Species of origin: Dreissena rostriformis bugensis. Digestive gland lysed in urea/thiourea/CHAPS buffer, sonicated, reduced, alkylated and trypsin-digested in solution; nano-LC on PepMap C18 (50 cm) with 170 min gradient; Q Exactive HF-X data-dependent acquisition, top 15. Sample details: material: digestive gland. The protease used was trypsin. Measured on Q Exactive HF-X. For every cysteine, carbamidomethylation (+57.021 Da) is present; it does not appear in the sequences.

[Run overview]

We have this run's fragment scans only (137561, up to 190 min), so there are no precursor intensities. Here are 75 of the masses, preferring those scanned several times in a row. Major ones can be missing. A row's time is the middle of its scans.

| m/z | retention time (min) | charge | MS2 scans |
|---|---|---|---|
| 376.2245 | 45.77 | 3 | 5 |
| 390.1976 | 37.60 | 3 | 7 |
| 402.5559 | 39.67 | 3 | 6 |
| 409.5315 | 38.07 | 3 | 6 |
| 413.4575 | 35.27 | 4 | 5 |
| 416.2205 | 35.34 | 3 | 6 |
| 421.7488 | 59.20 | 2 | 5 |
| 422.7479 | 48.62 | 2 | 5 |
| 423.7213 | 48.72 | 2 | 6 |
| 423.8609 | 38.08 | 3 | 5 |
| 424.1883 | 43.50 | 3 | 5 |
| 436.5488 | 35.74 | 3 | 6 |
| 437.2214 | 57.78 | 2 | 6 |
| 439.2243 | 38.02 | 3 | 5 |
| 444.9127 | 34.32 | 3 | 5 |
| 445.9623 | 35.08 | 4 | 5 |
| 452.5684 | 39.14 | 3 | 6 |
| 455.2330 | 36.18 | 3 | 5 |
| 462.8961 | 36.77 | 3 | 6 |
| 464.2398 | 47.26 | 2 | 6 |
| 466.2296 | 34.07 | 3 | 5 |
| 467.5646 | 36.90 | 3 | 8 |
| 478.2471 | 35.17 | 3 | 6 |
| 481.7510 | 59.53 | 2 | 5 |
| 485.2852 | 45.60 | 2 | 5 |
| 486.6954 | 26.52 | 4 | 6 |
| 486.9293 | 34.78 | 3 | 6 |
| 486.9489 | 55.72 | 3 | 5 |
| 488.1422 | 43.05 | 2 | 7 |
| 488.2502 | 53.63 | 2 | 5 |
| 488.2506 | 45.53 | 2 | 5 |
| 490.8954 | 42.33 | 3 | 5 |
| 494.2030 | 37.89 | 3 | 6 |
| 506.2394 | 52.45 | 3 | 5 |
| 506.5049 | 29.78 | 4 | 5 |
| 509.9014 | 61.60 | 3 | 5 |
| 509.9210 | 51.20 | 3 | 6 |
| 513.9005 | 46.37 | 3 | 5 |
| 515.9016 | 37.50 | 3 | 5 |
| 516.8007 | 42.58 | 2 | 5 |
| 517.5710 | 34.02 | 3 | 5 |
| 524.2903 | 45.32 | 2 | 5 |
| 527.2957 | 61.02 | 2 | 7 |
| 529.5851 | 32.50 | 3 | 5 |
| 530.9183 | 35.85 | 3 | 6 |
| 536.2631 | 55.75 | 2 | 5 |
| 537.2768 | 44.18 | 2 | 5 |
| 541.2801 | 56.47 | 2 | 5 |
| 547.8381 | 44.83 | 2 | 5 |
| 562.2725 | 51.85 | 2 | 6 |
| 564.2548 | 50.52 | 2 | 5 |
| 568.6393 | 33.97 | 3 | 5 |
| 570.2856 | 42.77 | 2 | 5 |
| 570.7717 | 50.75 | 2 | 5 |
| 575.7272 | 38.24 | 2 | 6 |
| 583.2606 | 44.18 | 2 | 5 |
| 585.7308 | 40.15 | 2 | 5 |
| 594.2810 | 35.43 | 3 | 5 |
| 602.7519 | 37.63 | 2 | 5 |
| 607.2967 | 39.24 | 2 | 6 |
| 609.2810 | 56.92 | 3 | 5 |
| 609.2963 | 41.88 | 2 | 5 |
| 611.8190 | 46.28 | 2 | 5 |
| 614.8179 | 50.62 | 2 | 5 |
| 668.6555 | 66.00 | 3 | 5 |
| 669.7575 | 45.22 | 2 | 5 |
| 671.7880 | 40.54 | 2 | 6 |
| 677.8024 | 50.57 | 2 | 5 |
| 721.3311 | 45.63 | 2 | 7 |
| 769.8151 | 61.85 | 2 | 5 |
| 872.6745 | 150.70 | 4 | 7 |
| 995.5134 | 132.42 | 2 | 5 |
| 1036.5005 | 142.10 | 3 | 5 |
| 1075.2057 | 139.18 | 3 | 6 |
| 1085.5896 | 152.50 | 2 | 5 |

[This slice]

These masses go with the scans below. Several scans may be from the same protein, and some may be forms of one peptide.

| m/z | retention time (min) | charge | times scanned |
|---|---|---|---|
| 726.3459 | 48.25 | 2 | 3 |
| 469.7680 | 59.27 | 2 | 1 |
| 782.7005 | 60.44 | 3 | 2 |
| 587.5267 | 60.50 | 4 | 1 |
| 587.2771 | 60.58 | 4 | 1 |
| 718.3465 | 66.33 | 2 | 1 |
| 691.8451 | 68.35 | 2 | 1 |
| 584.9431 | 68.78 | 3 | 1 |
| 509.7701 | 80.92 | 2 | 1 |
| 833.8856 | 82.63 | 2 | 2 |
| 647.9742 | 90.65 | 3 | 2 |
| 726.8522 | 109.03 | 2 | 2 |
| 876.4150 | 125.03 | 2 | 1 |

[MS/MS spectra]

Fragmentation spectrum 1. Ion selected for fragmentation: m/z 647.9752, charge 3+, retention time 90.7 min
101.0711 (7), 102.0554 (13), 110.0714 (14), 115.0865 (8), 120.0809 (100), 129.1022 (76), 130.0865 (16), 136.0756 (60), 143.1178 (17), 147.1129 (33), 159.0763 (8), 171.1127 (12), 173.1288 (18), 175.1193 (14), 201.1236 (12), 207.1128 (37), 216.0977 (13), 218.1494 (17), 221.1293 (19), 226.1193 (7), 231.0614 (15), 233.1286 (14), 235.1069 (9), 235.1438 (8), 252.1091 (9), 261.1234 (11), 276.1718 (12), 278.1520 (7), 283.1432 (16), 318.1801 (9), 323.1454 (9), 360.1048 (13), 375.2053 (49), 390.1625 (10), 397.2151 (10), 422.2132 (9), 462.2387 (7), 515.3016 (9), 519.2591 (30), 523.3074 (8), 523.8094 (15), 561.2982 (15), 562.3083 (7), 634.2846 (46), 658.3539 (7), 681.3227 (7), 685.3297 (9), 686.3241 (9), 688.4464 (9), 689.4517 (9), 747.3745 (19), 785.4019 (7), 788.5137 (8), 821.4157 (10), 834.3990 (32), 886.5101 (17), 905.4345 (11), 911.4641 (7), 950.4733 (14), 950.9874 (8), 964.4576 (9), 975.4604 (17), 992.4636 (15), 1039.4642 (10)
First choice: FKLGDPYESASIDGSPMK
Posterior probability: 0.90
Source protein: Uncharacterized protein (DPMN_151279, A0A9D4FF02, Dreissena polymorpha)
Fragment assignments:
101.0711 7 ?
102.0554 13 immonium E
110.0714 14 ?
115.0865 8 ?
120.0809 100 immonium F
129.1022 76 y1-H2O
130.0865 16 y1-NH3
136.0756 60 immonium Y
143.1178 17 int. LG-CO
147.1129 33 y1
159.0763 8 int. SA
171.1127 12 int. LG
173.1288 18 int. SI-CO
175.1193 14 ?
201.1236 12 int. SI
207.1128 37 ?
216.0977 13 ?
218.1494 17 ?
221.1293 19 ?
226.1193 7 ?
231.0614 15 ?
233.1286 14 ?
235.1069 9 ?
235.1438 8 ?
252.1091 9 ?
261.1234 11 y2-NH3
276.1718 12 b2
278.1520 7 y2
283.1432 16 ?
318.1801 9 ?
323.1454 9 ?
360.1048 13 ?
375.2053 49 y3
390.1625 10 int. PYE
397.2151 10 ?
422.2132 9 ?
462.2387 7 y4
515.3016 9 ?
519.2591 30 y5
523.3074 8 ?
523.8094 15 ?
561.2982 15 b5
562.3083 7 ?
634.2846 46 y6
658.3539 7 b6
681.3227 7 ?
685.3297 9 ?
686.3241 9 ?
688.4464 9 ?
689.4517 9 ?
747.3745 19 y7
785.4019 7 ?
788.5137 8 ?
821.4157 10 b7
834.3990 32 y8
886.5101 17 ?
905.4345 11 y9
911.4641 7 ?
950.4733 14 b8
950.9874 8 ?
964.4576 9 ?
975.4604 17 ?
992.4636 15 y10
1039.4642 10 ?

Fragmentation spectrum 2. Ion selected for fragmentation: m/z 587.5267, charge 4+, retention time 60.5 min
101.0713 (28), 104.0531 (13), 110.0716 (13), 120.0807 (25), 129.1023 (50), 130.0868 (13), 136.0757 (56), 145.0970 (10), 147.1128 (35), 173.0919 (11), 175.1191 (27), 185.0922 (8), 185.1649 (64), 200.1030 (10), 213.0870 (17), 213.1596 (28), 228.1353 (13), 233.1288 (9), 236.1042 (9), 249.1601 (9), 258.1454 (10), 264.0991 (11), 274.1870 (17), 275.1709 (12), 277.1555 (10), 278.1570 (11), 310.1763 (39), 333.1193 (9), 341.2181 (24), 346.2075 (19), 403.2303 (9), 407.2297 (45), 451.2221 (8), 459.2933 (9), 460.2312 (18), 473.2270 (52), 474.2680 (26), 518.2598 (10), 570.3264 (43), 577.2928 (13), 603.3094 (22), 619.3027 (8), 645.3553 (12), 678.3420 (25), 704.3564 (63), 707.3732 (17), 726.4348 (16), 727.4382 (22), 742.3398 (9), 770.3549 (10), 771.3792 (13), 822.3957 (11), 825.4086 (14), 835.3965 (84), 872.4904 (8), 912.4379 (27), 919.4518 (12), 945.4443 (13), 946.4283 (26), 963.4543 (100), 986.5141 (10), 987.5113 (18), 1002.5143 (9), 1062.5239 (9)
First choice: AAIHDCDKAISMNPDTAQPYK picked at isotope +1
Posterior probability: 0.85
Source protein: STI1 domain-containing protein (DPMN_115484, A0A9D4QSI4, Dreissena polymorpha)
Fragment assignments:
101.0713 28 immonium Q
104.0531 13 immonium M
110.0716 13 immonium H
120.0807 25 ?
129.1023 50 y1-H2O
130.0868 13 y1-NH3
136.0757 56 immonium Y
145.0970 10 ?
147.1128 35 y1
173.0919 11 ?
175.1191 27 ?
185.0922 8 ?
185.1649 64 ?
200.1030 10 ?
213.0870 17 ?
213.1596 28 ?
228.1353 13 ?
233.1288 9 ?
236.1042 9 ?
249.1601 9 ?
258.1454 10 ?
264.0991 11 ?
274.1870 17 ?
275.1709 12 ?
277.1555 10 ?
278.1570 11 ?
310.1763 39 y2
333.1193 9 ?
341.2181 24 ?
346.2075 19 ?
403.2303 9 ?
407.2297 45 y3
451.2221 8 y8-H2O++
459.2933 9 ?
460.2312 18 y8++
473.2270 52 ?
474.2680 26 ?
518.2598 10 y4-NH3
570.3264 43 ?
577.2928 13 ?
603.3094 22 ?
619.3027 8 ?
645.3553 12 ?
678.3420 25 ?
704.3564 63 ?
707.3732 17 y6
726.4348 16 ?
727.4382 22 ?
742.3398 9 ?
770.3549 10 ?
771.3792 13 ?
822.3957 11 y7
825.4086 14 ?
835.3965 84 ?
872.4904 8 ?
912.4379 27 ?
919.4518 12 y8
945.4443 13 ?
946.4283 26 ?
963.4543 100 ?
986.5141 10 ?
987.5113 18 ?
1002.5143 9 ?
1062.5239 9 ?

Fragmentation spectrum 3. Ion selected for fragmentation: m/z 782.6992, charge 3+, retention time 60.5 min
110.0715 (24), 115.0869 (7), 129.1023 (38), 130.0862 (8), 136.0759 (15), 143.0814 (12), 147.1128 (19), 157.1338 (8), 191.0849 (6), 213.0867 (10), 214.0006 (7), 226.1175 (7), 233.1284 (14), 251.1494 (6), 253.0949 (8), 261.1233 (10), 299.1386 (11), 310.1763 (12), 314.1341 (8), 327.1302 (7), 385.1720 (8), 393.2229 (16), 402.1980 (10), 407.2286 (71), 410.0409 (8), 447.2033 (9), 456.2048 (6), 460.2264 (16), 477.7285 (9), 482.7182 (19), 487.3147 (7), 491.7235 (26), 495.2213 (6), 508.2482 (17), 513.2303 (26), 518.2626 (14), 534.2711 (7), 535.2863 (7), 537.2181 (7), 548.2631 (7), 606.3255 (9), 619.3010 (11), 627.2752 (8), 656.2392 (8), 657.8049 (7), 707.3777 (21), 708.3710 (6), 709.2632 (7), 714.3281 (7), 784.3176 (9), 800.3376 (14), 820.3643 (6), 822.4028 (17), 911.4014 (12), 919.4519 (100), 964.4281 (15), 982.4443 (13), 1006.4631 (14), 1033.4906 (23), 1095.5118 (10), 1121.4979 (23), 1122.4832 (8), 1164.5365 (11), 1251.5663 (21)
First choice: AAIHDCDKAISMNPDTAQPYK
Posterior probability: 0.99
Source protein: STI1 domain-containing protein (DPMN_115484, A0A9D4QSI4, Dreissena polymorpha)
Fragment assignments:
110.0715 24 immonium H
115.0869 7 a2
129.1023 38 y1-H2O
130.0862 8 y1-NH3
136.0759 15 immonium Y
143.0814 12 b2
147.1128 19 y1
157.1338 8 ?
191.0849 6 ?
213.0867 10 int. PD
214.0006 7 ?
226.1175 7 int. QP
233.1284 14 int. PY-CO
251.1494 6 int. IH
253.0949 8 int. HD
261.1233 10 int. PY
299.1386 11 ?
310.1763 12 y2
314.1341 8 int. PDT
327.1302 7 int. NPD
385.1720 8 int. PDTA
393.2229 16 b4
402.1980 10 ?
407.2286 71 y3
410.0409 8 ?
447.2033 9 b8-H2O++
456.2048 6 b8++
460.2264 16 y8++
477.7285 9 ?
482.7182 19 b9-H2O++
487.3147 7 ?
491.7235 26 b9++
495.2213 6 ?
508.2482 17 b5
513.2303 26 int. PDTAQ
518.2626 14 y4-NH3
534.2711 7 ?
535.2863 7 y4
537.2181 7 ?
548.2631 7 b10++
606.3255 9 y5
619.3010 11 ?
627.2752 8 ?
656.2392 8 ?
657.8049 7 ?
707.3777 21 y6
708.3710 6 ?
709.2632 7 ?
714.3281 7 b13++
784.3176 9 ?
800.3376 14 ?
820.3643 6 b15++
822.4028 17 y7
911.4014 12 b8
919.4519 100 y8
964.4281 15 b9-H2O
982.4443 13 b9
1006.4631 14 ?
1033.4906 23 y9
1095.5118 10 b10
1121.4979 23 ?
1122.4832 8 ?
1164.5365 11 y10
1251.5663 21 y11

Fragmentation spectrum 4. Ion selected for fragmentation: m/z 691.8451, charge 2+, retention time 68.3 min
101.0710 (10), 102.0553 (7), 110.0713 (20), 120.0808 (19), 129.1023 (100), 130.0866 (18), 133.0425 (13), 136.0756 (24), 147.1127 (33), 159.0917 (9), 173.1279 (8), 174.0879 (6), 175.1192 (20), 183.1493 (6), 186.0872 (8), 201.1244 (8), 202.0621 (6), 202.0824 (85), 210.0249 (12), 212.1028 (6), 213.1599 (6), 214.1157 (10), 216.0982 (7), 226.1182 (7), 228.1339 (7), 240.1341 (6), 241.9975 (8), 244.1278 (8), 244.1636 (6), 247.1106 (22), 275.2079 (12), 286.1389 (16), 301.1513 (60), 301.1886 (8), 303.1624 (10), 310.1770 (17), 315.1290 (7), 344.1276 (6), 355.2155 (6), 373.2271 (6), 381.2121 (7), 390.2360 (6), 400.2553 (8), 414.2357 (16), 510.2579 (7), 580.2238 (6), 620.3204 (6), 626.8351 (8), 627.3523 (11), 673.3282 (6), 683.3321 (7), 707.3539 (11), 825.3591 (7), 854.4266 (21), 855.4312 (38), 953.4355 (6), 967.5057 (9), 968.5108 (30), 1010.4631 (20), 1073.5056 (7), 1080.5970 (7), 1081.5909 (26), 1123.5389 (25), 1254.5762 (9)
First choice: KMLGQWEEAYK
Posterior probability: 0.99
Source protein: STI1 domain-containing protein (DPMN_115484, A0A9D4QSI4, Dreissena polymorpha)
Fragment assignments:
101.0710 10 immonium Q
102.0553 7 immonium E
110.0713 20 ?
120.0808 19 ?
129.1023 100 y1-H2O
130.0866 18 y1-NH3
133.0425 13 ?
136.0756 24 immonium Y
147.1127 33 y1
159.0917 9 immonium W
173.1279 8 ?
174.0879 6 ?
175.1192 20 ?
183.1493 6 ?
186.0872 8 ?
201.1244 8 ?
202.0621 6 ?
202.0824 85 ?
210.0249 12 ?
212.1028 6 ?
213.1599 6 ?
214.1157 10 ?
216.0982 7 ?
226.1182 7 ?
228.1339 7 ?
240.1341 6 ?
241.9975 8 ?
244.1278 8 ?
244.1636 6 ?
247.1106 22 ?
275.2079 12 ?
286.1389 16 ?
301.1513 60 ?
301.1886 8 ?
303.1624 10 ?
310.1770 17 y2
315.1290 7 ?
344.1276 6 ?
355.2155 6 b3-H2O
373.2271 6 b3
381.2121 7 y3
390.2360 6 ?
400.2553 8 ?
414.2357 16 ?
510.2579 7 y4
580.2238 6 ?
620.3204 6 ?
626.8351 8 ?
627.3523 11 ?
673.3282 6 ?
683.3321 7 precursor-NH3++
707.3539 11 ?
825.3591 7 ?
854.4266 21 ?
855.4312 38 ?
953.4355 6 y7
967.5057 9 ?
968.5108 30 ?
1010.4631 20 y8
1073.5056 7 b9
1080.5970 7 ?
1081.5909 26 ?
1123.5389 25 y9
1254.5762 9 y10

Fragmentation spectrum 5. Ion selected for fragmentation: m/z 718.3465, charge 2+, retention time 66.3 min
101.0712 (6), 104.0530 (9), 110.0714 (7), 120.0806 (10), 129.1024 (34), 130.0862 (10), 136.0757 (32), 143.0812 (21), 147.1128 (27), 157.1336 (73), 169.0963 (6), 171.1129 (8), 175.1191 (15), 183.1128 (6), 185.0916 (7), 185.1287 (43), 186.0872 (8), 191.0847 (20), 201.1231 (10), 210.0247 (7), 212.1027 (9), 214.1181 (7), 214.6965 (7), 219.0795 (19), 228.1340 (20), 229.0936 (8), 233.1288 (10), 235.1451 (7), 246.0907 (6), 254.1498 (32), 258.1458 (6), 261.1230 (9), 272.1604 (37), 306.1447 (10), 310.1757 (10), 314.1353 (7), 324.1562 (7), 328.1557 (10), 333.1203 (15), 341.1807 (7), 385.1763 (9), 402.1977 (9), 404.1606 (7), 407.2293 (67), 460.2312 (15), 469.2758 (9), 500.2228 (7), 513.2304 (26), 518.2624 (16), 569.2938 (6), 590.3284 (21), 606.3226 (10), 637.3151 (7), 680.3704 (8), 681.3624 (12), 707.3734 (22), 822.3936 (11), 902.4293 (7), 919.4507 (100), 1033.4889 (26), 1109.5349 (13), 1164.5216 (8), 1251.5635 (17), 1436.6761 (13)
Against scan 3, the neutral mass is about 910.40 Da lighter. The peaks in common include scan 3's y5, y6, y7, y8, y8++, y9, y10 and y11.
First choice: AISMNPDTAQPYK
Posterior probability: 0.99
Source protein: STI1 domain-containing protein (DPMN_115484, A0A9D4QSI4, Dreissena polymorpha)
Fragment assignments:
101.0712 6 immonium Q
104.0530 9 immonium M
110.0714 7 ?
120.0806 10 ?
129.1024 34 y1-H2O
130.0862 10 y1-NH3
136.0757 32 immonium Y
143.0812 21 ?
147.1128 27 y1
157.1336 73 a2
169.0963 6 ?
171.1129 8 ?
175.1191 15 ?
183.1128 6 int. IS-H2O
185.0916 7 ?
185.1287 43 b2
186.0872 8 ?
191.0847 20 int. SM-CO
201.1231 10 int. IS
210.0247 7 ?
212.1027 9 int. NP
214.1181 7 ?
214.6965 7 ?
219.0795 19 int. SM
228.1340 20 ?
229.0936 8 ?
233.1288 10 int. PY-CO
235.1451 7 ?
246.0907 6 int. MN
254.1498 32 b3-H2O
258.1458 6 ?
261.1230 9 int. PY
272.1604 37 b3
306.1447 10 ?
310.1757 10 y2
314.1353 7 int. PDT
324.1562 7 ?
328.1557 10 ?
333.1203 15 int. SMN
341.1807 7 ?
385.1763 9 ?
402.1977 9 ?
404.1606 7 ?
407.2293 67 y3
460.2312 15 y8++
469.2758 9 ?
500.2228 7 b5-NH3
513.2304 26 int. PDTAQ
518.2624 16 y4-NH3
569.2938 6 ?
590.3284 21 ?
606.3226 10 y5
637.3151 7 ?
680.3704 8 ?
681.3624 12 ?
707.3734 22 y6
822.3936 11 y7
902.4293 7 y8-NH3
919.4507 100 y8
1033.4889 26 y9
1109.5349 13 ?
1164.5216 8 y10
1251.5635 17 y11
1436.6761 13 ?

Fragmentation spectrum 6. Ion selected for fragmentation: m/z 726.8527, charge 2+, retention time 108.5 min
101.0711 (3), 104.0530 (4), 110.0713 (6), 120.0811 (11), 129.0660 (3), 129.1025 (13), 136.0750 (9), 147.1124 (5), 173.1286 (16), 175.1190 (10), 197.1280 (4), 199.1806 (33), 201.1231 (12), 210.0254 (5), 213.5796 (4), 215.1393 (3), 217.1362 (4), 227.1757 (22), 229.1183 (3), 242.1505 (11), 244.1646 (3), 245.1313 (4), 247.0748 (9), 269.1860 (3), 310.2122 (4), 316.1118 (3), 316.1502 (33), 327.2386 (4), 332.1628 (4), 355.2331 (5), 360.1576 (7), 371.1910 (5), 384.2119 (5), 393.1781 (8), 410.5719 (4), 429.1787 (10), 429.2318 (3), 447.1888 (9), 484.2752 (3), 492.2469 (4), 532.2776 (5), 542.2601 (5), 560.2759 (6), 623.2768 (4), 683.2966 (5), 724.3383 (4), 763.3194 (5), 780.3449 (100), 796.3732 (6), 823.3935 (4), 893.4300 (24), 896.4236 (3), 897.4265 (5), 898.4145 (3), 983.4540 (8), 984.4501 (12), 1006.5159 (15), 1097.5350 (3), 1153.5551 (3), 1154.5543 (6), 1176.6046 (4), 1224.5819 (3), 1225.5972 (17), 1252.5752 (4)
First choice: SLDMLLPGCYQR
Posterior probability: 0.99
Source protein: Cation efflux protein transmembrane domain-containing protein (DPMN_083760, A0A9D4BI02, Dreissena polymorpha)
Fragment assignments:
101.0711 3 immonium Q
104.0530 4 immonium M
110.0713 6 ?
120.0811 11 ?
129.0660 3 ?
129.1025 13 ?
136.0750 9 immonium Y
147.1124 5 ?
173.1286 16 a2
175.1190 10 y1
197.1280 4 ?
199.1806 33 int. LL-CO
201.1231 12 b2
210.0254 5 ?
213.5796 4 ?
215.1393 3 ?
217.1362 4 int. ML-CO
227.1757 22 int. LL
229.1183 3 int. LD
242.1505 11 ?
244.1646 3 ?
245.1313 4 int. ML
247.0748 9 int. DM
269.1860 3 ?
310.2122 4 ?
316.1118 3 ?
316.1502 33 b3
327.2386 4 ?
332.1628 4 ?
355.2331 5 ?
360.1576 7 int. LDM
371.1910 5 ?
384.2119 5 ?
393.1781 8 ?
410.5719 4 ?
429.1787 10 b4-H2O
429.2318 3 ?
447.1888 9 b4
484.2752 3 ?
492.2469 4 ?
532.2776 5 a5
542.2601 5 b5-H2O
560.2759 6 b5
623.2768 4 ?
683.2966 5 y5
724.3383 4 ?
763.3194 5 y6-NH3
780.3449 100 y6
796.3732 6 ?
823.3935 4 ?
893.4300 24 y7
896.4236 3 ?
897.4265 5 ?
898.4145 3 ?
983.4540 8 ?
984.4501 12 ?
1006.5159 15 y8
1097.5350 3 ?
1153.5551 3 ?
1154.5543 6 ?
1176.6046 4 ?
1224.5819 3 ?
1225.5972 17 ?
1252.5752 4 y10

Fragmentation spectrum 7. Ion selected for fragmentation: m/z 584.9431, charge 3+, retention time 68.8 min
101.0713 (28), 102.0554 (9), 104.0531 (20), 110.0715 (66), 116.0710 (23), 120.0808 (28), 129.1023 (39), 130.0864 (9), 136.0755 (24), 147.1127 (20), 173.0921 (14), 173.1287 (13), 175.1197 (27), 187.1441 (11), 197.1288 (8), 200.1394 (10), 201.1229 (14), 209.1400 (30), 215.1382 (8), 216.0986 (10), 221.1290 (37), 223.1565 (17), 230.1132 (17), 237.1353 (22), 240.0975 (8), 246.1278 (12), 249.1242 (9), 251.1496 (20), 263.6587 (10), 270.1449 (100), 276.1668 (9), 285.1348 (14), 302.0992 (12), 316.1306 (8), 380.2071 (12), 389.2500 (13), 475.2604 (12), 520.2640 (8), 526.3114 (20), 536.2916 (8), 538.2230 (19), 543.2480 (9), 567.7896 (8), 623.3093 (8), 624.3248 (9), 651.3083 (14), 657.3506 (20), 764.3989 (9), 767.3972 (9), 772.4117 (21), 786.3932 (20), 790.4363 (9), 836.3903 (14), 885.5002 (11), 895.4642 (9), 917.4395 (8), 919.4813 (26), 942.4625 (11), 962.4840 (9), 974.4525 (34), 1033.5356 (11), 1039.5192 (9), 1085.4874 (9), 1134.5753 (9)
First choice: HVDEGLQGMEMHITR
Posterior probability: 0.99
Source protein: Uncharacterized protein (DPMN_151279, A0A9D4FF02, Dreissena polymorpha)
Fragment assignments:
101.0713 28 immonium Q
102.0554 9 immonium E
104.0531 20 immonium M
110.0715 66 immonium H
116.0710 23 ?
120.0808 28 ?
129.1023 39 ?
130.0864 9 ?
136.0755 24 ?
147.1127 20 ?
173.0921 14 ?
173.1287 13 ?
175.1197 27 y1
187.1441 11 ?
197.1288 8 ?
200.1394 10 ?
201.1229 14 ?
209.1400 30 a2
215.1382 8 ?
216.0986 10 ?
221.1290 37 ?
223.1565 17 ?
230.1132 17 ?
237.1353 22 b2
240.0975 8 ?
246.1278 12 ?
249.1242 9 ?
251.1496 20 ?
263.6587 10 y4++
270.1449 100 ?
276.1668 9 y2
285.1348 14 ?
302.0992 12 int. DEG
316.1306 8 ?
380.2071 12 ?
389.2500 13 y3
475.2604 12 ?
520.2640 8 ?
526.3114 20 y4
536.2916 8 ?
538.2230 19 b5
543.2480 9 y9-NH3++
567.7896 8 ?
623.3093 8 ?
624.3248 9 ?
651.3083 14 b6
657.3506 20 y5
764.3989 9 ?
767.3972 9 ?
772.4117 21 ?
786.3932 20 y6
790.4363 9 ?
836.3903 14 b8
885.5002 11 ?
895.4642 9 ?
917.4395 8 y7
919.4813 26 ?
942.4625 11 ?
962.4840 9 ?
974.4525 34 y8
1033.5356 11 ?
1039.5192 9 ?
1085.4874 9 y9-NH3
1134.5753 9 ?

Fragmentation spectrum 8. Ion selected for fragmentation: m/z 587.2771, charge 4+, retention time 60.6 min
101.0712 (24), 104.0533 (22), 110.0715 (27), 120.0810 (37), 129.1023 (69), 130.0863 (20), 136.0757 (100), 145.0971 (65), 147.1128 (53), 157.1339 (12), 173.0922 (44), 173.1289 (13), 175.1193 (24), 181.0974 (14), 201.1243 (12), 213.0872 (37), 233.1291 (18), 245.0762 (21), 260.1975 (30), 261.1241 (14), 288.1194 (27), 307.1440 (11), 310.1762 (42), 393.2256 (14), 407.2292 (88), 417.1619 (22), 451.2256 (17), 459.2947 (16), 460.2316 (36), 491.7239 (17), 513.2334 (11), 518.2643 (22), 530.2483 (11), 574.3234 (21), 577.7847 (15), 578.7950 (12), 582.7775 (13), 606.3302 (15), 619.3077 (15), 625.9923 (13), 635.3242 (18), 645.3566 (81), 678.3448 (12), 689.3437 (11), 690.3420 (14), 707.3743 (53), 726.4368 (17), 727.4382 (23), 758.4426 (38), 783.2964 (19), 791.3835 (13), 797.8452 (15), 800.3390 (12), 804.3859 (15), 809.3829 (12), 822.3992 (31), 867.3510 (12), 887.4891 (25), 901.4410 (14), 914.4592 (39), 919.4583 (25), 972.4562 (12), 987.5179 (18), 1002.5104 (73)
The same neutral mass as scan 3, in a different charge state and at about the same time. The peaks in common include scan 3's y1, y2, y3, y5, y6, y7, y8 and y8++.
First choice: AAIHDCDKAISMNPDTAQPYK
Posterior probability: 0.99
Source protein: STI1 domain-containing protein (DPMN_115484, A0A9D4QSI4, Dreissena polymorpha)
Fragment assignments:
101.0712 24 immonium Q
104.0533 22 immonium M
110.0715 27 immonium H
120.0810 37 ?
129.1023 69 y1-H2O
130.0863 20 y1-NH3
136.0757 100 immonium Y
145.0971 65 ?
147.1128 53 y1
157.1339 12 ?
173.0922 44 ?
173.1289 13 ?
175.1193 24 ?
181.0974 14 ?
201.1243 12 ?
213.0872 37 ?
233.1291 18 ?
245.0762 21 ?
260.1975 30 ?
261.1241 14 ?
288.1194 27 ?
307.1440 11 ?
310.1762 42 y2
393.2256 14 b4
407.2292 88 y3
417.1619 22 ?
451.2256 17 y8-H2O++
459.2947 16 ?
460.2316 36 y8++
491.7239 17 b9++
513.2334 11 int. PDTAQ
518.2643 22 y4-NH3
530.2483 11 ?
574.3234 21 ?
577.7847 15 ?
578.7950 12 ?
582.7775 13 y10++
606.3302 15 y5
619.3077 15 ?
625.9923 13 ?
635.3242 18 ?
645.3566 81 ?
678.3448 12 ?
689.3437 11 ?
690.3420 14 y6-NH3
707.3743 53 y6
726.4368 17 ?
727.4382 23 ?
758.4426 38 ?
783.2964 19 ?
791.3835 13 ?
797.8452 15 ?
800.3390 12 ?
804.3859 15 y7-H2O
809.3829 12 ?
822.3992 31 y7
867.3510 12 ?
887.4891 25 ?
901.4410 14 y8-H2O
914.4592 39 ?
919.4583 25 y8
972.4562 12 ?
987.5179 18 ?
1002.5104 73 ?
Probable second peptide in the scan: TADEIADAQLK/2 at m/z 587.80, with b2 173.0922, y2 260.1975, b3 288.1194, b4 417.1619, y4 459.2947, b5 530.2483, y5 574.3234, y6 645.3566, y7 758.4426, y8 887.4891, y9 1002.5104

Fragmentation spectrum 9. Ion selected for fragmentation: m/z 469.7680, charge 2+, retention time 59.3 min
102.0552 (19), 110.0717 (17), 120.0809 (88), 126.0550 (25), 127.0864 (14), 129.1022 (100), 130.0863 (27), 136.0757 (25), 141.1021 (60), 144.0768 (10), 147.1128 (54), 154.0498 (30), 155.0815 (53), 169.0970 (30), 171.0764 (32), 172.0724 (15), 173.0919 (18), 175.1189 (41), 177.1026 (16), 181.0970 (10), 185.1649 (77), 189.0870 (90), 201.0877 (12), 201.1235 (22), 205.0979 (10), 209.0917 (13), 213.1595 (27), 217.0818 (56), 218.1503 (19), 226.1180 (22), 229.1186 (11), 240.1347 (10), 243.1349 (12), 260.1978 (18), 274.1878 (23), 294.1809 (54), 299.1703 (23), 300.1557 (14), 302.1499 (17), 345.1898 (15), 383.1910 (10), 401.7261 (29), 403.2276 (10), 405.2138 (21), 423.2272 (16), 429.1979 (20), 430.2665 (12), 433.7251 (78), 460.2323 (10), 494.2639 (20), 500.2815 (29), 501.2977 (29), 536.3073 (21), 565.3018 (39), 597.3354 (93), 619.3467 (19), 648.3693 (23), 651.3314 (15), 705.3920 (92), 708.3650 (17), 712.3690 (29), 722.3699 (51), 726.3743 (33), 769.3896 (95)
First choice: LVEPPEVR
Posterior probability: 0.99
Source protein: Cation efflux protein transmembrane domain-containing protein (DPMN_083760, A0A9D4BI02, Dreissena polymorpha)
Fragment assignments:
102.0552 19 immonium E
110.0717 17 ?
120.0809 88 ?
126.0550 25 ?
127.0864 14 ?
129.1022 100 ?
130.0863 27 ?
136.0757 25 ?
141.1021 60 ?
144.0768 10 ?
147.1128 54 ?
154.0498 30 ?
155.0815 53 ?
169.0970 30 ?
171.0764 32 ?
172.0724 15 ?
173.0919 18 ?
175.1189 41 y1
177.1026 16 ?
181.0970 10 ?
185.1649 77 a2
189.0870 90 ?
201.0877 12 ?
201.1235 22 ?
205.0979 10 ?
209.0917 13 ?
213.1595 27 b2
217.0818 56 ?
218.1503 19 ?
226.1180 22 ?
229.1186 11 ?
240.1347 10 ?
243.1349 12 ?
260.1978 18 ?
274.1878 23 y2
294.1809 54 ?
299.1703 23 y5++
300.1557 14 ?
302.1499 17 ?
345.1898 15 ?
383.1910 10 ?
401.7261 29 ?
403.2276 10 y3
405.2138 21 ?
423.2272 16 ?
429.1979 20 ?
430.2665 12 ?
433.7251 78 ?
460.2323 10 ?
494.2639 20 ?
500.2815 29 y4
501.2977 29 ?
536.3073 21 b5
565.3018 39 ?
597.3354 93 y5
619.3467 19 ?
648.3693 23 ?
651.3314 15 ?
705.3920 92 ?
708.3650 17 y6-H2O
712.3690 29 ?
722.3699 51 ?
726.3743 33 y6
769.3896 95 ?

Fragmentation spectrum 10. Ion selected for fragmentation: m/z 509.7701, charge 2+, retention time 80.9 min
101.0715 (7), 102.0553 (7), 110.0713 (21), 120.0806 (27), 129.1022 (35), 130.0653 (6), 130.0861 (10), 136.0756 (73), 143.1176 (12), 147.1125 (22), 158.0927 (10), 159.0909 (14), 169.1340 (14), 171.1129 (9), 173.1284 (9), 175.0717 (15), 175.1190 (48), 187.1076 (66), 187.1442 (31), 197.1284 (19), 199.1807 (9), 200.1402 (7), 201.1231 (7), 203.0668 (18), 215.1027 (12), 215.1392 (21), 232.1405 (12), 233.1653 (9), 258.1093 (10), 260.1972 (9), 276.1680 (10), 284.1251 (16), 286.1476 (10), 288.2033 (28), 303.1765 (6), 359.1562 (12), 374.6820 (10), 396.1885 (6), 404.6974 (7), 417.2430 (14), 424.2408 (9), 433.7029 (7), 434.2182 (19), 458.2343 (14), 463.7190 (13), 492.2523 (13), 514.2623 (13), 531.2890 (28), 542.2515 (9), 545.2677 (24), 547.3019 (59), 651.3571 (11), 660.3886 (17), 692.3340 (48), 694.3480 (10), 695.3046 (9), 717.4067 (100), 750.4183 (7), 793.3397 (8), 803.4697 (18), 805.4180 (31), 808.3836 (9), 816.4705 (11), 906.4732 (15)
First choice: DSVGILMQR
Posterior probability: 0.99
Source protein: Cation efflux protein transmembrane domain-containing protein (DPMN_083760, A0A9D4BI02, Dreissena polymorpha)
Fragment assignments:
101.0715 7 immonium Q
102.0553 7 ?
110.0713 21 ?
120.0806 27 ?
129.1022 35 ?
130.0653 6 ?
130.0861 10 ?
136.0756 73 ?
143.1176 12 ?
147.1125 22 ?
158.0927 10 y1-NH3
159.0909 14 ?
169.1340 14 ?
171.1129 9 ?
173.1284 9 ?
175.0717 15 a2
175.1190 48 y1
187.1076 66 ?
187.1442 31 ?
197.1284 19 ?
199.1807 9 ?
200.1402 7 ?
201.1231 7 ?
203.0668 18 b2
215.1027 12 ?
215.1392 21 ?
232.1405 12 ?
233.1653 9 ?
258.1093 10 ?
260.1972 9 ?
276.1680 10 ?
284.1251 16 b3-H2O
286.1476 10 y2-NH3
288.2033 28 ?
303.1765 6 y2
359.1562 12 b4
374.6820 10 ?
396.1885 6 ?
404.6974 7 ?
417.2430 14 ?
424.2408 9 ?
433.7029 7 ?
434.2182 19 y3
458.2343 14 ?
463.7190 13 ?
492.2523 13 ?
514.2623 13 ?
531.2890 28 ?
542.2515 9 ?
545.2677 24 ?
547.3019 59 y4
651.3571 11 ?
660.3886 17 y5
692.3340 48 ?
694.3480 10 ?
695.3046 9 ?
717.4067 100 y6
750.4183 7 ?
793.3397 8 ?
803.4697 18 ?
805.4180 31 ?
808.3836 9 ?
816.4705 11 y7
906.4732 15 ?

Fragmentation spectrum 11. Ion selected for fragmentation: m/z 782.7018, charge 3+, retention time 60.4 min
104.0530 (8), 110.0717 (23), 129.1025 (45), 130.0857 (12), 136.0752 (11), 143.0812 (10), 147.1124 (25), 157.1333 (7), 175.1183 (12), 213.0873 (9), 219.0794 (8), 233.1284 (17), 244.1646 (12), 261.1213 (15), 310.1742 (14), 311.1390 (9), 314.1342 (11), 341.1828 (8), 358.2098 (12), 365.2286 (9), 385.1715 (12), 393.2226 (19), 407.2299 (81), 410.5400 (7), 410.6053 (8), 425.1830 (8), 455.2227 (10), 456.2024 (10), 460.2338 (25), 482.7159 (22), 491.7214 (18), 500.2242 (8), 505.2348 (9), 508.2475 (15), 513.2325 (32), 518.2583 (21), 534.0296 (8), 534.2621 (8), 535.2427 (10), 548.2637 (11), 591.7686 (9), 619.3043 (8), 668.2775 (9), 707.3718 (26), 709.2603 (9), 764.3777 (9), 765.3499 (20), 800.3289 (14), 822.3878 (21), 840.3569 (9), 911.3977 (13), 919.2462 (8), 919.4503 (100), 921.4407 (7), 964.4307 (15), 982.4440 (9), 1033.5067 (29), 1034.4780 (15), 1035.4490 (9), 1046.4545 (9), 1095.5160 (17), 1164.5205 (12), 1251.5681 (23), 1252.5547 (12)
Same neutral mass as scan 8, at another charge and at about the same time. Shared peaks include scan 8's b9++, y1, y2, y3, y6, y7, y8 and y8++.
First choice: AAIHDCDKAISMNPDTAQPYK
Posterior probability: 0.99
Source protein: STI1 domain-containing protein (DPMN_115484, A0A9D4QSI4, Dreissena polymorpha)
Fragment assignments:
104.0530 8 immonium M
110.0717 23 immonium H
129.1025 45 y1-H2O
130.0857 12 y1-NH3
136.0752 11 immonium Y
143.0812 10 b2
147.1124 25 y1
157.1333 7 ?
175.1183 12 ?
213.0873 9 int. PD
219.0794 8 int. SM
233.1284 17 int. PY-CO
244.1646 12 ?
261.1213 15 int. PY
310.1742 14 y2
311.1390 9 ?
314.1342 11 int. PDT
341.1828 8 ?
358.2098 12 ?
365.2286 9 a4
385.1715 12 int. PDTA
393.2226 19 b4
407.2299 81 y3
410.5400 7 ?
410.6053 8 ?
425.1830 8 ?
455.2227 10 ?
456.2024 10 b8++
460.2338 25 y8++
482.7159 22 b9-H2O++
491.7214 18 b9++
500.2242 8 ?
505.2348 9 ?
508.2475 15 b5
513.2325 32 ?
518.2583 21 y4-NH3
534.0296 8 ?
534.2621 8 ?
535.2427 10 ?
548.2637 11 b10++
591.7686 9 ?
619.3043 8 ?
668.2775 9 b6
707.3718 26 y6
709.2603 9 ?
764.3777 9 ?
765.3499 20 ?
800.3289 14 ?
822.3878 21 y7
840.3569 9 ?
911.3977 13 b8
919.2462 8 ?
919.4503 100 y8
921.4407 7 ?
964.4307 15 b9-H2O
982.4440 9 b9
1033.5067 29 y9
1034.4780 15 ?
1035.4490 9 ?
1046.4545 9 ?
1095.5160 17 b10
1164.5205 12 y10
1251.5681 23 y11
1252.5547 12 ?

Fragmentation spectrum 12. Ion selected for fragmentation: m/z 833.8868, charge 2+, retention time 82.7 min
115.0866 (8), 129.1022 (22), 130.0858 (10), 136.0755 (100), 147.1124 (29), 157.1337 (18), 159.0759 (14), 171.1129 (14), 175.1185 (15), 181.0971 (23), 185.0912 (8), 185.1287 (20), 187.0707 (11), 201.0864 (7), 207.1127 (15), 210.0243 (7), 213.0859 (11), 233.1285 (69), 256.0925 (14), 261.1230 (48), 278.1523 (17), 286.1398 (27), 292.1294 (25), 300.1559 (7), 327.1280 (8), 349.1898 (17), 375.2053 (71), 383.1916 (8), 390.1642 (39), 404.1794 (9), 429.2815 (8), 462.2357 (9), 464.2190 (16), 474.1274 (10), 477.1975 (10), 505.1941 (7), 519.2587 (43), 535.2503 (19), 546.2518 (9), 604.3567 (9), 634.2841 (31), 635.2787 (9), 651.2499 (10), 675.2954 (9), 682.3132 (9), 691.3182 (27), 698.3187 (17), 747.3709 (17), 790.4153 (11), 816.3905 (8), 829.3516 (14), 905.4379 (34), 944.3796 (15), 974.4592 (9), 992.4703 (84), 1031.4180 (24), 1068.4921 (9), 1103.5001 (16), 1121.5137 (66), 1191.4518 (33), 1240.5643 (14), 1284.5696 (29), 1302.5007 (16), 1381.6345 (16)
Relative to scan 1, this peptide measures about 275.14 Da lighter. The peaks in common include that scan's y2, y3, y4, y5, y6, y7, y9 and y10.
First choice: LGDPYESASIDGSPMK
Posterior probability: 0.99
Source protein: Uncharacterized protein (DPMN_151279, A0A9D4FF02, Dreissena polymorpha)
Fragment assignments:
115.0866 8 ?
129.1022 22 y1-H2O
130.0858 10 y1-NH3
136.0755 100 immonium Y
147.1124 29 y1
157.1337 18 ?
159.0759 14 int. SA
171.1129 14 b2
175.1185 15 ?
181.0971 23 ?
185.0912 8 int. SP
185.1287 20 ?
187.0707 11 ?
201.0864 7 ?
207.1127 15 ?
210.0243 7 ?
213.0859 11 int. DP
233.1285 69 ?
256.0925 14 ?
261.1230 48 y2-NH3
278.1523 17 y2
286.1398 27 b3
292.1294 25 ?
300.1559 7 ?
327.1280 8 ?
349.1898 17 ?
375.2053 71 y3
383.1916 8 b4
390.1642 39 int. PYE
404.1794 9 ?
429.2815 8 ?
462.2357 9 y4
464.2190 16 ?
474.1274 10 ?
477.1975 10 int. PYES
505.1941 7 int. DPYE
519.2587 43 y5
535.2503 19 ?
546.2518 9 b5
604.3567 9 ?
634.2841 31 y6
635.2787 9 ?
651.2499 10 ?
675.2954 9 b6
682.3132 9 y13-H2O++
691.3182 27 y13++
698.3187 17 ?
747.3709 17 y7
790.4153 11 ?
816.3905 8 y8-H2O
829.3516 14 ?
905.4379 34 y9
944.3796 15 ?
974.4592 9 y10-H2O
992.4703 84 y10
1031.4180 24 ?
1068.4921 9 ?
1103.5001 16 y11-H2O
1121.5137 66 y11
1191.4518 33 ?
1240.5643 14 ?
1284.5696 29 y12
1302.5007 16 ?
1381.6345 16 y13

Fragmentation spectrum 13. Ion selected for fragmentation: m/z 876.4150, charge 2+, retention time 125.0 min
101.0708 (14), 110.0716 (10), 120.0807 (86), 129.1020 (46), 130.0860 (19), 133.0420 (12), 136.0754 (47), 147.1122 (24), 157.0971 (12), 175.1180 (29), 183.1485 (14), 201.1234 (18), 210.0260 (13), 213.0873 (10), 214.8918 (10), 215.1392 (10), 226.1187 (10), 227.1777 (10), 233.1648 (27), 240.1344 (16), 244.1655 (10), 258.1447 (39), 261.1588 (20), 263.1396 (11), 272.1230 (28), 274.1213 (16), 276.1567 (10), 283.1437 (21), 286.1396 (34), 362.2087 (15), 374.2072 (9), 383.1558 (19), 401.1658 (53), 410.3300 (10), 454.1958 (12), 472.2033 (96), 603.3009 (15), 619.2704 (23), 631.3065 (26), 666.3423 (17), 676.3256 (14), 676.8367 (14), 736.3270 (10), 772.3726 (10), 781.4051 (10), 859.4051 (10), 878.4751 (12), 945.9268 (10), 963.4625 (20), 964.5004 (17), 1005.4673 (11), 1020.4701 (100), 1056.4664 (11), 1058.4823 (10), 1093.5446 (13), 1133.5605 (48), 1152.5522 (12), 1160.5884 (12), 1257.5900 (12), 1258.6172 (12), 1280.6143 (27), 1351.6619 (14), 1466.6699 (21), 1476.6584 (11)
First choice: [Acetyl]-SGVDAFIGSWREEEK
Posterior probability: 0.99
Source protein: Uncharacterized protein (DPMN_151279, A0A9D4FF02, Dreissena polymorpha)
Fragment assignments:
101.0708 14 ?
110.0716 10 ?
120.0807 86 immonium F
129.1020 46 y1-H2O
130.0860 19 y1-NH3
133.0420 12 ?
136.0754 47 ?
147.1122 24 y1
157.0971 12 int. GV
175.1180 29 ?
183.1485 14 ?
201.1234 18 ?
210.0260 13 ?
213.0873 10 ?
214.8918 10 ?
215.1392 10 ?
226.1187 10 ?
227.1777 10 ?
233.1648 27 int. FI-CO
240.1344 16 ?
244.1655 10 ?
258.1447 39 a3
261.1588 20 int. FI
263.1396 11 ?
272.1230 28 int. GVD
274.1213 16 ?
276.1567 10 y2
283.1437 21 ?
286.1396 34 b3
362.2087 15 ?
374.2072 9 ?
383.1558 19 b4-H2O
401.1658 53 b4
410.3300 10 ?
454.1958 12 b5-H2O
472.2033 96 b5
603.3009 15 ?
619.2704 23 b6
631.3065 26 ?
666.3423 17 ?
676.3256 14 y11++
676.8367 14 ?
736.3270 10 ?
772.3726 10 ?
781.4051 10 ?
859.4051 10 y6-NH3
878.4751 12 ?
945.9268 10 ?
963.4625 20 y7
964.5004 17 ?
1005.4673 11 ?
1020.4701 100 y8
1056.4664 11 ?
1058.4823 10 ?
1093.5446 13 ?
1133.5605 48 y9
1152.5522 12 ?
1160.5884 12 ?
1257.5900 12 ?
1258.6172 12 ?
1280.6143 27 y10
1351.6619 14 y11
1466.6699 21 y12
1476.6584 11 b13

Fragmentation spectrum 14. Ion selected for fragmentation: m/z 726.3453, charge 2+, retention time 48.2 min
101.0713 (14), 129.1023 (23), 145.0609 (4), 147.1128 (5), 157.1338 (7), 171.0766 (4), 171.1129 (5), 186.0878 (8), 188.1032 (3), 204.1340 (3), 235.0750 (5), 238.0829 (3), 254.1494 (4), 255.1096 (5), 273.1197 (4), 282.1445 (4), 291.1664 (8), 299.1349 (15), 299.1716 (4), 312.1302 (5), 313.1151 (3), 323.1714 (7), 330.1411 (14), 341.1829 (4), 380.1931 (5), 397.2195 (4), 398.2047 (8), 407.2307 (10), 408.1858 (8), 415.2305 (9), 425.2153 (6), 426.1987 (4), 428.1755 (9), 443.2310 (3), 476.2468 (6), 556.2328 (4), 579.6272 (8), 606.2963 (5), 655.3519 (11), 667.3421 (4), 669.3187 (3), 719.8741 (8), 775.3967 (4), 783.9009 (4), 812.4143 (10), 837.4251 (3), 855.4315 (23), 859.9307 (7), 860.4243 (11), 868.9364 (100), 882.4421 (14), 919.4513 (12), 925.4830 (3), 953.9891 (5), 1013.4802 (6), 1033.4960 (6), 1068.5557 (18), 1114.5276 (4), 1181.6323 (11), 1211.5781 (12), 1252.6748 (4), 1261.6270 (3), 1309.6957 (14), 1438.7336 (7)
Against scan 5, this peptide measures about 16.00 Da heavier. Shared peaks include that scan's y1, y3, y8 and y9.
First choice: AISM[Oxidation]NPDTAQPYK
Posterior probability: 0.90
Source protein: STI1 domain-containing protein (DPMN_115484, A0A9D4QSI4, Dreissena polymorpha)
Fragment assignments:
101.0713 14 immonium Q
129.1023 23 y1-H2O
145.0609 4 ?
147.1128 5 y1
157.1338 7 a2
171.0766 4 ?
171.1129 5 ?
186.0878 8 ?
188.1032 3 ?
204.1340 3 ?
235.0750 5 ?
238.0829 3 ?
254.1494 4 b3-H2O
255.1096 5 ?
273.1197 4 ?
282.1445 4 ?
291.1664 8 ?
299.1349 15 ?
299.1716 4 ?
312.1302 5 ?
313.1151 3 ?
323.1714 7 ?
330.1411 14 ?
341.1829 4 ?
380.1931 5 ?
397.2195 4 ?
398.2047 8 ?
407.2307 10 y3
408.1858 8 ?
415.2305 9 ?
425.2153 6 ?
426.1987 4 ?
428.1755 9 ?
443.2310 3 ?
476.2468 6 ?
556.2328 4 ?
579.6272 8 ?
606.2963 5 ?
655.3519 11 ?
667.3421 4 ?
669.3187 3 ?
719.8741 8 ?
775.3967 4 ?
783.9009 4 ?
812.4143 10 ?
837.4251 3 ?
855.4315 23 ?
859.9307 7 ?
860.4243 11 ?
868.9364 100 ?
882.4421 14 ?
919.4513 12 y8
925.4830 3 ?
953.9891 5 ?
1013.4802 6 ?
1033.4960 6 y9
1068.5557 18 ?
1114.5276 4 ?
1181.6323 11 ?
1211.5781 12 ?
1252.6748 4 ?
1261.6270 3 ?
1309.6957 14 ?
1438.7336 7 ?

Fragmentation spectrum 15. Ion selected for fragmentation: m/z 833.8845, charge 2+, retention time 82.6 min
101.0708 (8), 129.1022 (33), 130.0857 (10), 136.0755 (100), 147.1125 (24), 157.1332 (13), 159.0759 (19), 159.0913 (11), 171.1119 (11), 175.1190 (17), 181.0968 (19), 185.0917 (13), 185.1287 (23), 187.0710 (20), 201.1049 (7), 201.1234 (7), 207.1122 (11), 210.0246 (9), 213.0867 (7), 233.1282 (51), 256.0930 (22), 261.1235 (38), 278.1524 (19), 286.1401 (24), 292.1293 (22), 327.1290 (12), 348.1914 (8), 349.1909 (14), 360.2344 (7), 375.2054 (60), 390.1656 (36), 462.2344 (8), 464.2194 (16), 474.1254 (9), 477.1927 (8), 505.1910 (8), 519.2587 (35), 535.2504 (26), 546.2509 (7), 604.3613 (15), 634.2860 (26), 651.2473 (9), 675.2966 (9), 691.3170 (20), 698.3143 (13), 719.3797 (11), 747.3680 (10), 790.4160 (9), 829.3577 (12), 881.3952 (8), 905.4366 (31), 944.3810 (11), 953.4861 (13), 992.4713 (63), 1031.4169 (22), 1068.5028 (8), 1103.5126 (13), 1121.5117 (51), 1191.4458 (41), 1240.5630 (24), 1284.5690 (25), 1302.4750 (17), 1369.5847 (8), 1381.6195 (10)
Same precursor as scan 12 and at about the same time. Recurring here: that scan's y6, y7, y9, y10, y11, y12, y13 and y13++.
First choice: LGDPYESASIDGSPMK
Posterior probability: 0.99
Source protein: Uncharacterized protein (DPMN_151279, A0A9D4FF02, Dreissena polymorpha)
Fragment assignments:
101.0708 8 ?
129.1022 33 y1-H2O
130.0857 10 y1-NH3
136.0755 100 immonium Y
147.1125 24 y1
157.1332 13 ?
159.0759 19 int. SA
159.0913 11 ?
171.1119 11 b2
175.1190 17 ?
181.0968 19 ?
185.0917 13 int. SP
185.1287 23 ?
187.0710 20 ?
201.1049 7 ?
201.1234 7 int. SI
207.1122 11 ?
210.0246 9 ?
213.0867 7 int. DP
233.1282 51 ?
256.0930 22 ?
261.1235 38 y2-NH3
278.1524 19 y2
286.1401 24 b3
292.1293 22 ?
327.1290 12 ?
348.1914 8 ?
349.1909 14 ?
360.2344 7 ?
375.2054 60 y3
390.1656 36 int. PYE
462.2344 8 y4
464.2194 16 ?
474.1254 9 ?
477.1927 8 ?
505.1910 8 int. DPYE
519.2587 35 y5
535.2504 26 ?
546.2509 7 b5
604.3613 15 ?
634.2860 26 y6
651.2473 9 ?
675.2966 9 b6
691.3170 20 y13++
698.3143 13 ?
719.3797 11 ?
747.3680 10 y7
790.4160 9 ?
829.3577 12 ?
881.3952 8 ?
905.4366 31 y9
944.3810 11 ?
953.4861 13 ?
992.4713 63 y10
1031.4169 22 ?
1068.5028 8 ?
1103.5126 13 ?
1121.5117 51 y11
1191.4458 41 ?
1240.5630 24 ?
1284.5690 25 y12
1302.4750 17 ?
1369.5847 8 ?
1381.6195 10 y13

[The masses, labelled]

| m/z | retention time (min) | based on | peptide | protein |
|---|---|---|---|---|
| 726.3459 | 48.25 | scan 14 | AISM[Oxidation]NPDTAQPYK | STI1 domain-containing protein (A0A9D4QSI4) |
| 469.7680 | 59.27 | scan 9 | LVEPPEVR | Cation efflux protein transmembrane domain-containing protein (A0A9D4BI02) |
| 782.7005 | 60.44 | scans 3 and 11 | AAIHDCDKAISMNPDTAQPYK | STI1 domain-containing protein (A0A9D4QSI4) |
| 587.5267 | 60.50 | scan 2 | AAIHDCDKAISMNPDTAQPYK picked at isotope +1 | STI1 domain-containing protein (A0A9D4QSI4) |
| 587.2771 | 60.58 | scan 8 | AAIHDCDKAISMNPDTAQPYK | STI1 domain-containing protein (A0A9D4QSI4) |
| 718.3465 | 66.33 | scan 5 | AISMNPDTAQPYK | STI1 domain-containing protein (A0A9D4QSI4) |
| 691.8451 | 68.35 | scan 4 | KMLGQWEEAYK | STI1 domain-containing protein (A0A9D4QSI4) |
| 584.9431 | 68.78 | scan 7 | HVDEGLQGMEMHITR | Uncharacterized protein (A0A9D4FF02) |
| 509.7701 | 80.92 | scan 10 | DSVGILMQR | Cation efflux protein transmembrane domain-containing protein (A0A9D4BI02) |
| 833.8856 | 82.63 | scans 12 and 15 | LGDPYESASIDGSPMK | Uncharacterized protein (A0A9D4FF02) |
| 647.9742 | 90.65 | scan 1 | FKLGDPYESASIDGSPMK | Uncharacterized protein (A0A9D4FF02) |
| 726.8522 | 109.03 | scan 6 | SLDMLLPGCYQR | Cation efflux protein transmembrane domain-containing protein (A0A9D4BI02) |
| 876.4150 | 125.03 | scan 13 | [Acetyl]-SGVDAFIGSWREEEK | Uncharacterized protein (A0A9D4FF02) |

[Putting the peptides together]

- Scans 1, 7, 12, 13 and 15: 4 peptides of Uncharacterized protein (DPMN_151279, A0A9D4FF02, Dreissena polymorpha). These scans cover residues 2-16, 69-86 and 100-114 of its 139 residues.
- Scans 2, 3, 4, 5, 8, 11 and 14: 3 peptides of STI1 domain-containing protein (DPMN_115484, A0A9D4QSI4, Dreissena polymorpha). These scans cover residues 18-38 and 45-55 of its 246 residues.
- Scans 6, 9 and 10: 3 peptides of Cation efflux protein transmembrane domain-containing protein (DPMN_083760, A0A9D4BI02, Dreissena polymorpha). These scans cover residues 128-135, 295-303 and 307-318 of its 383 residues.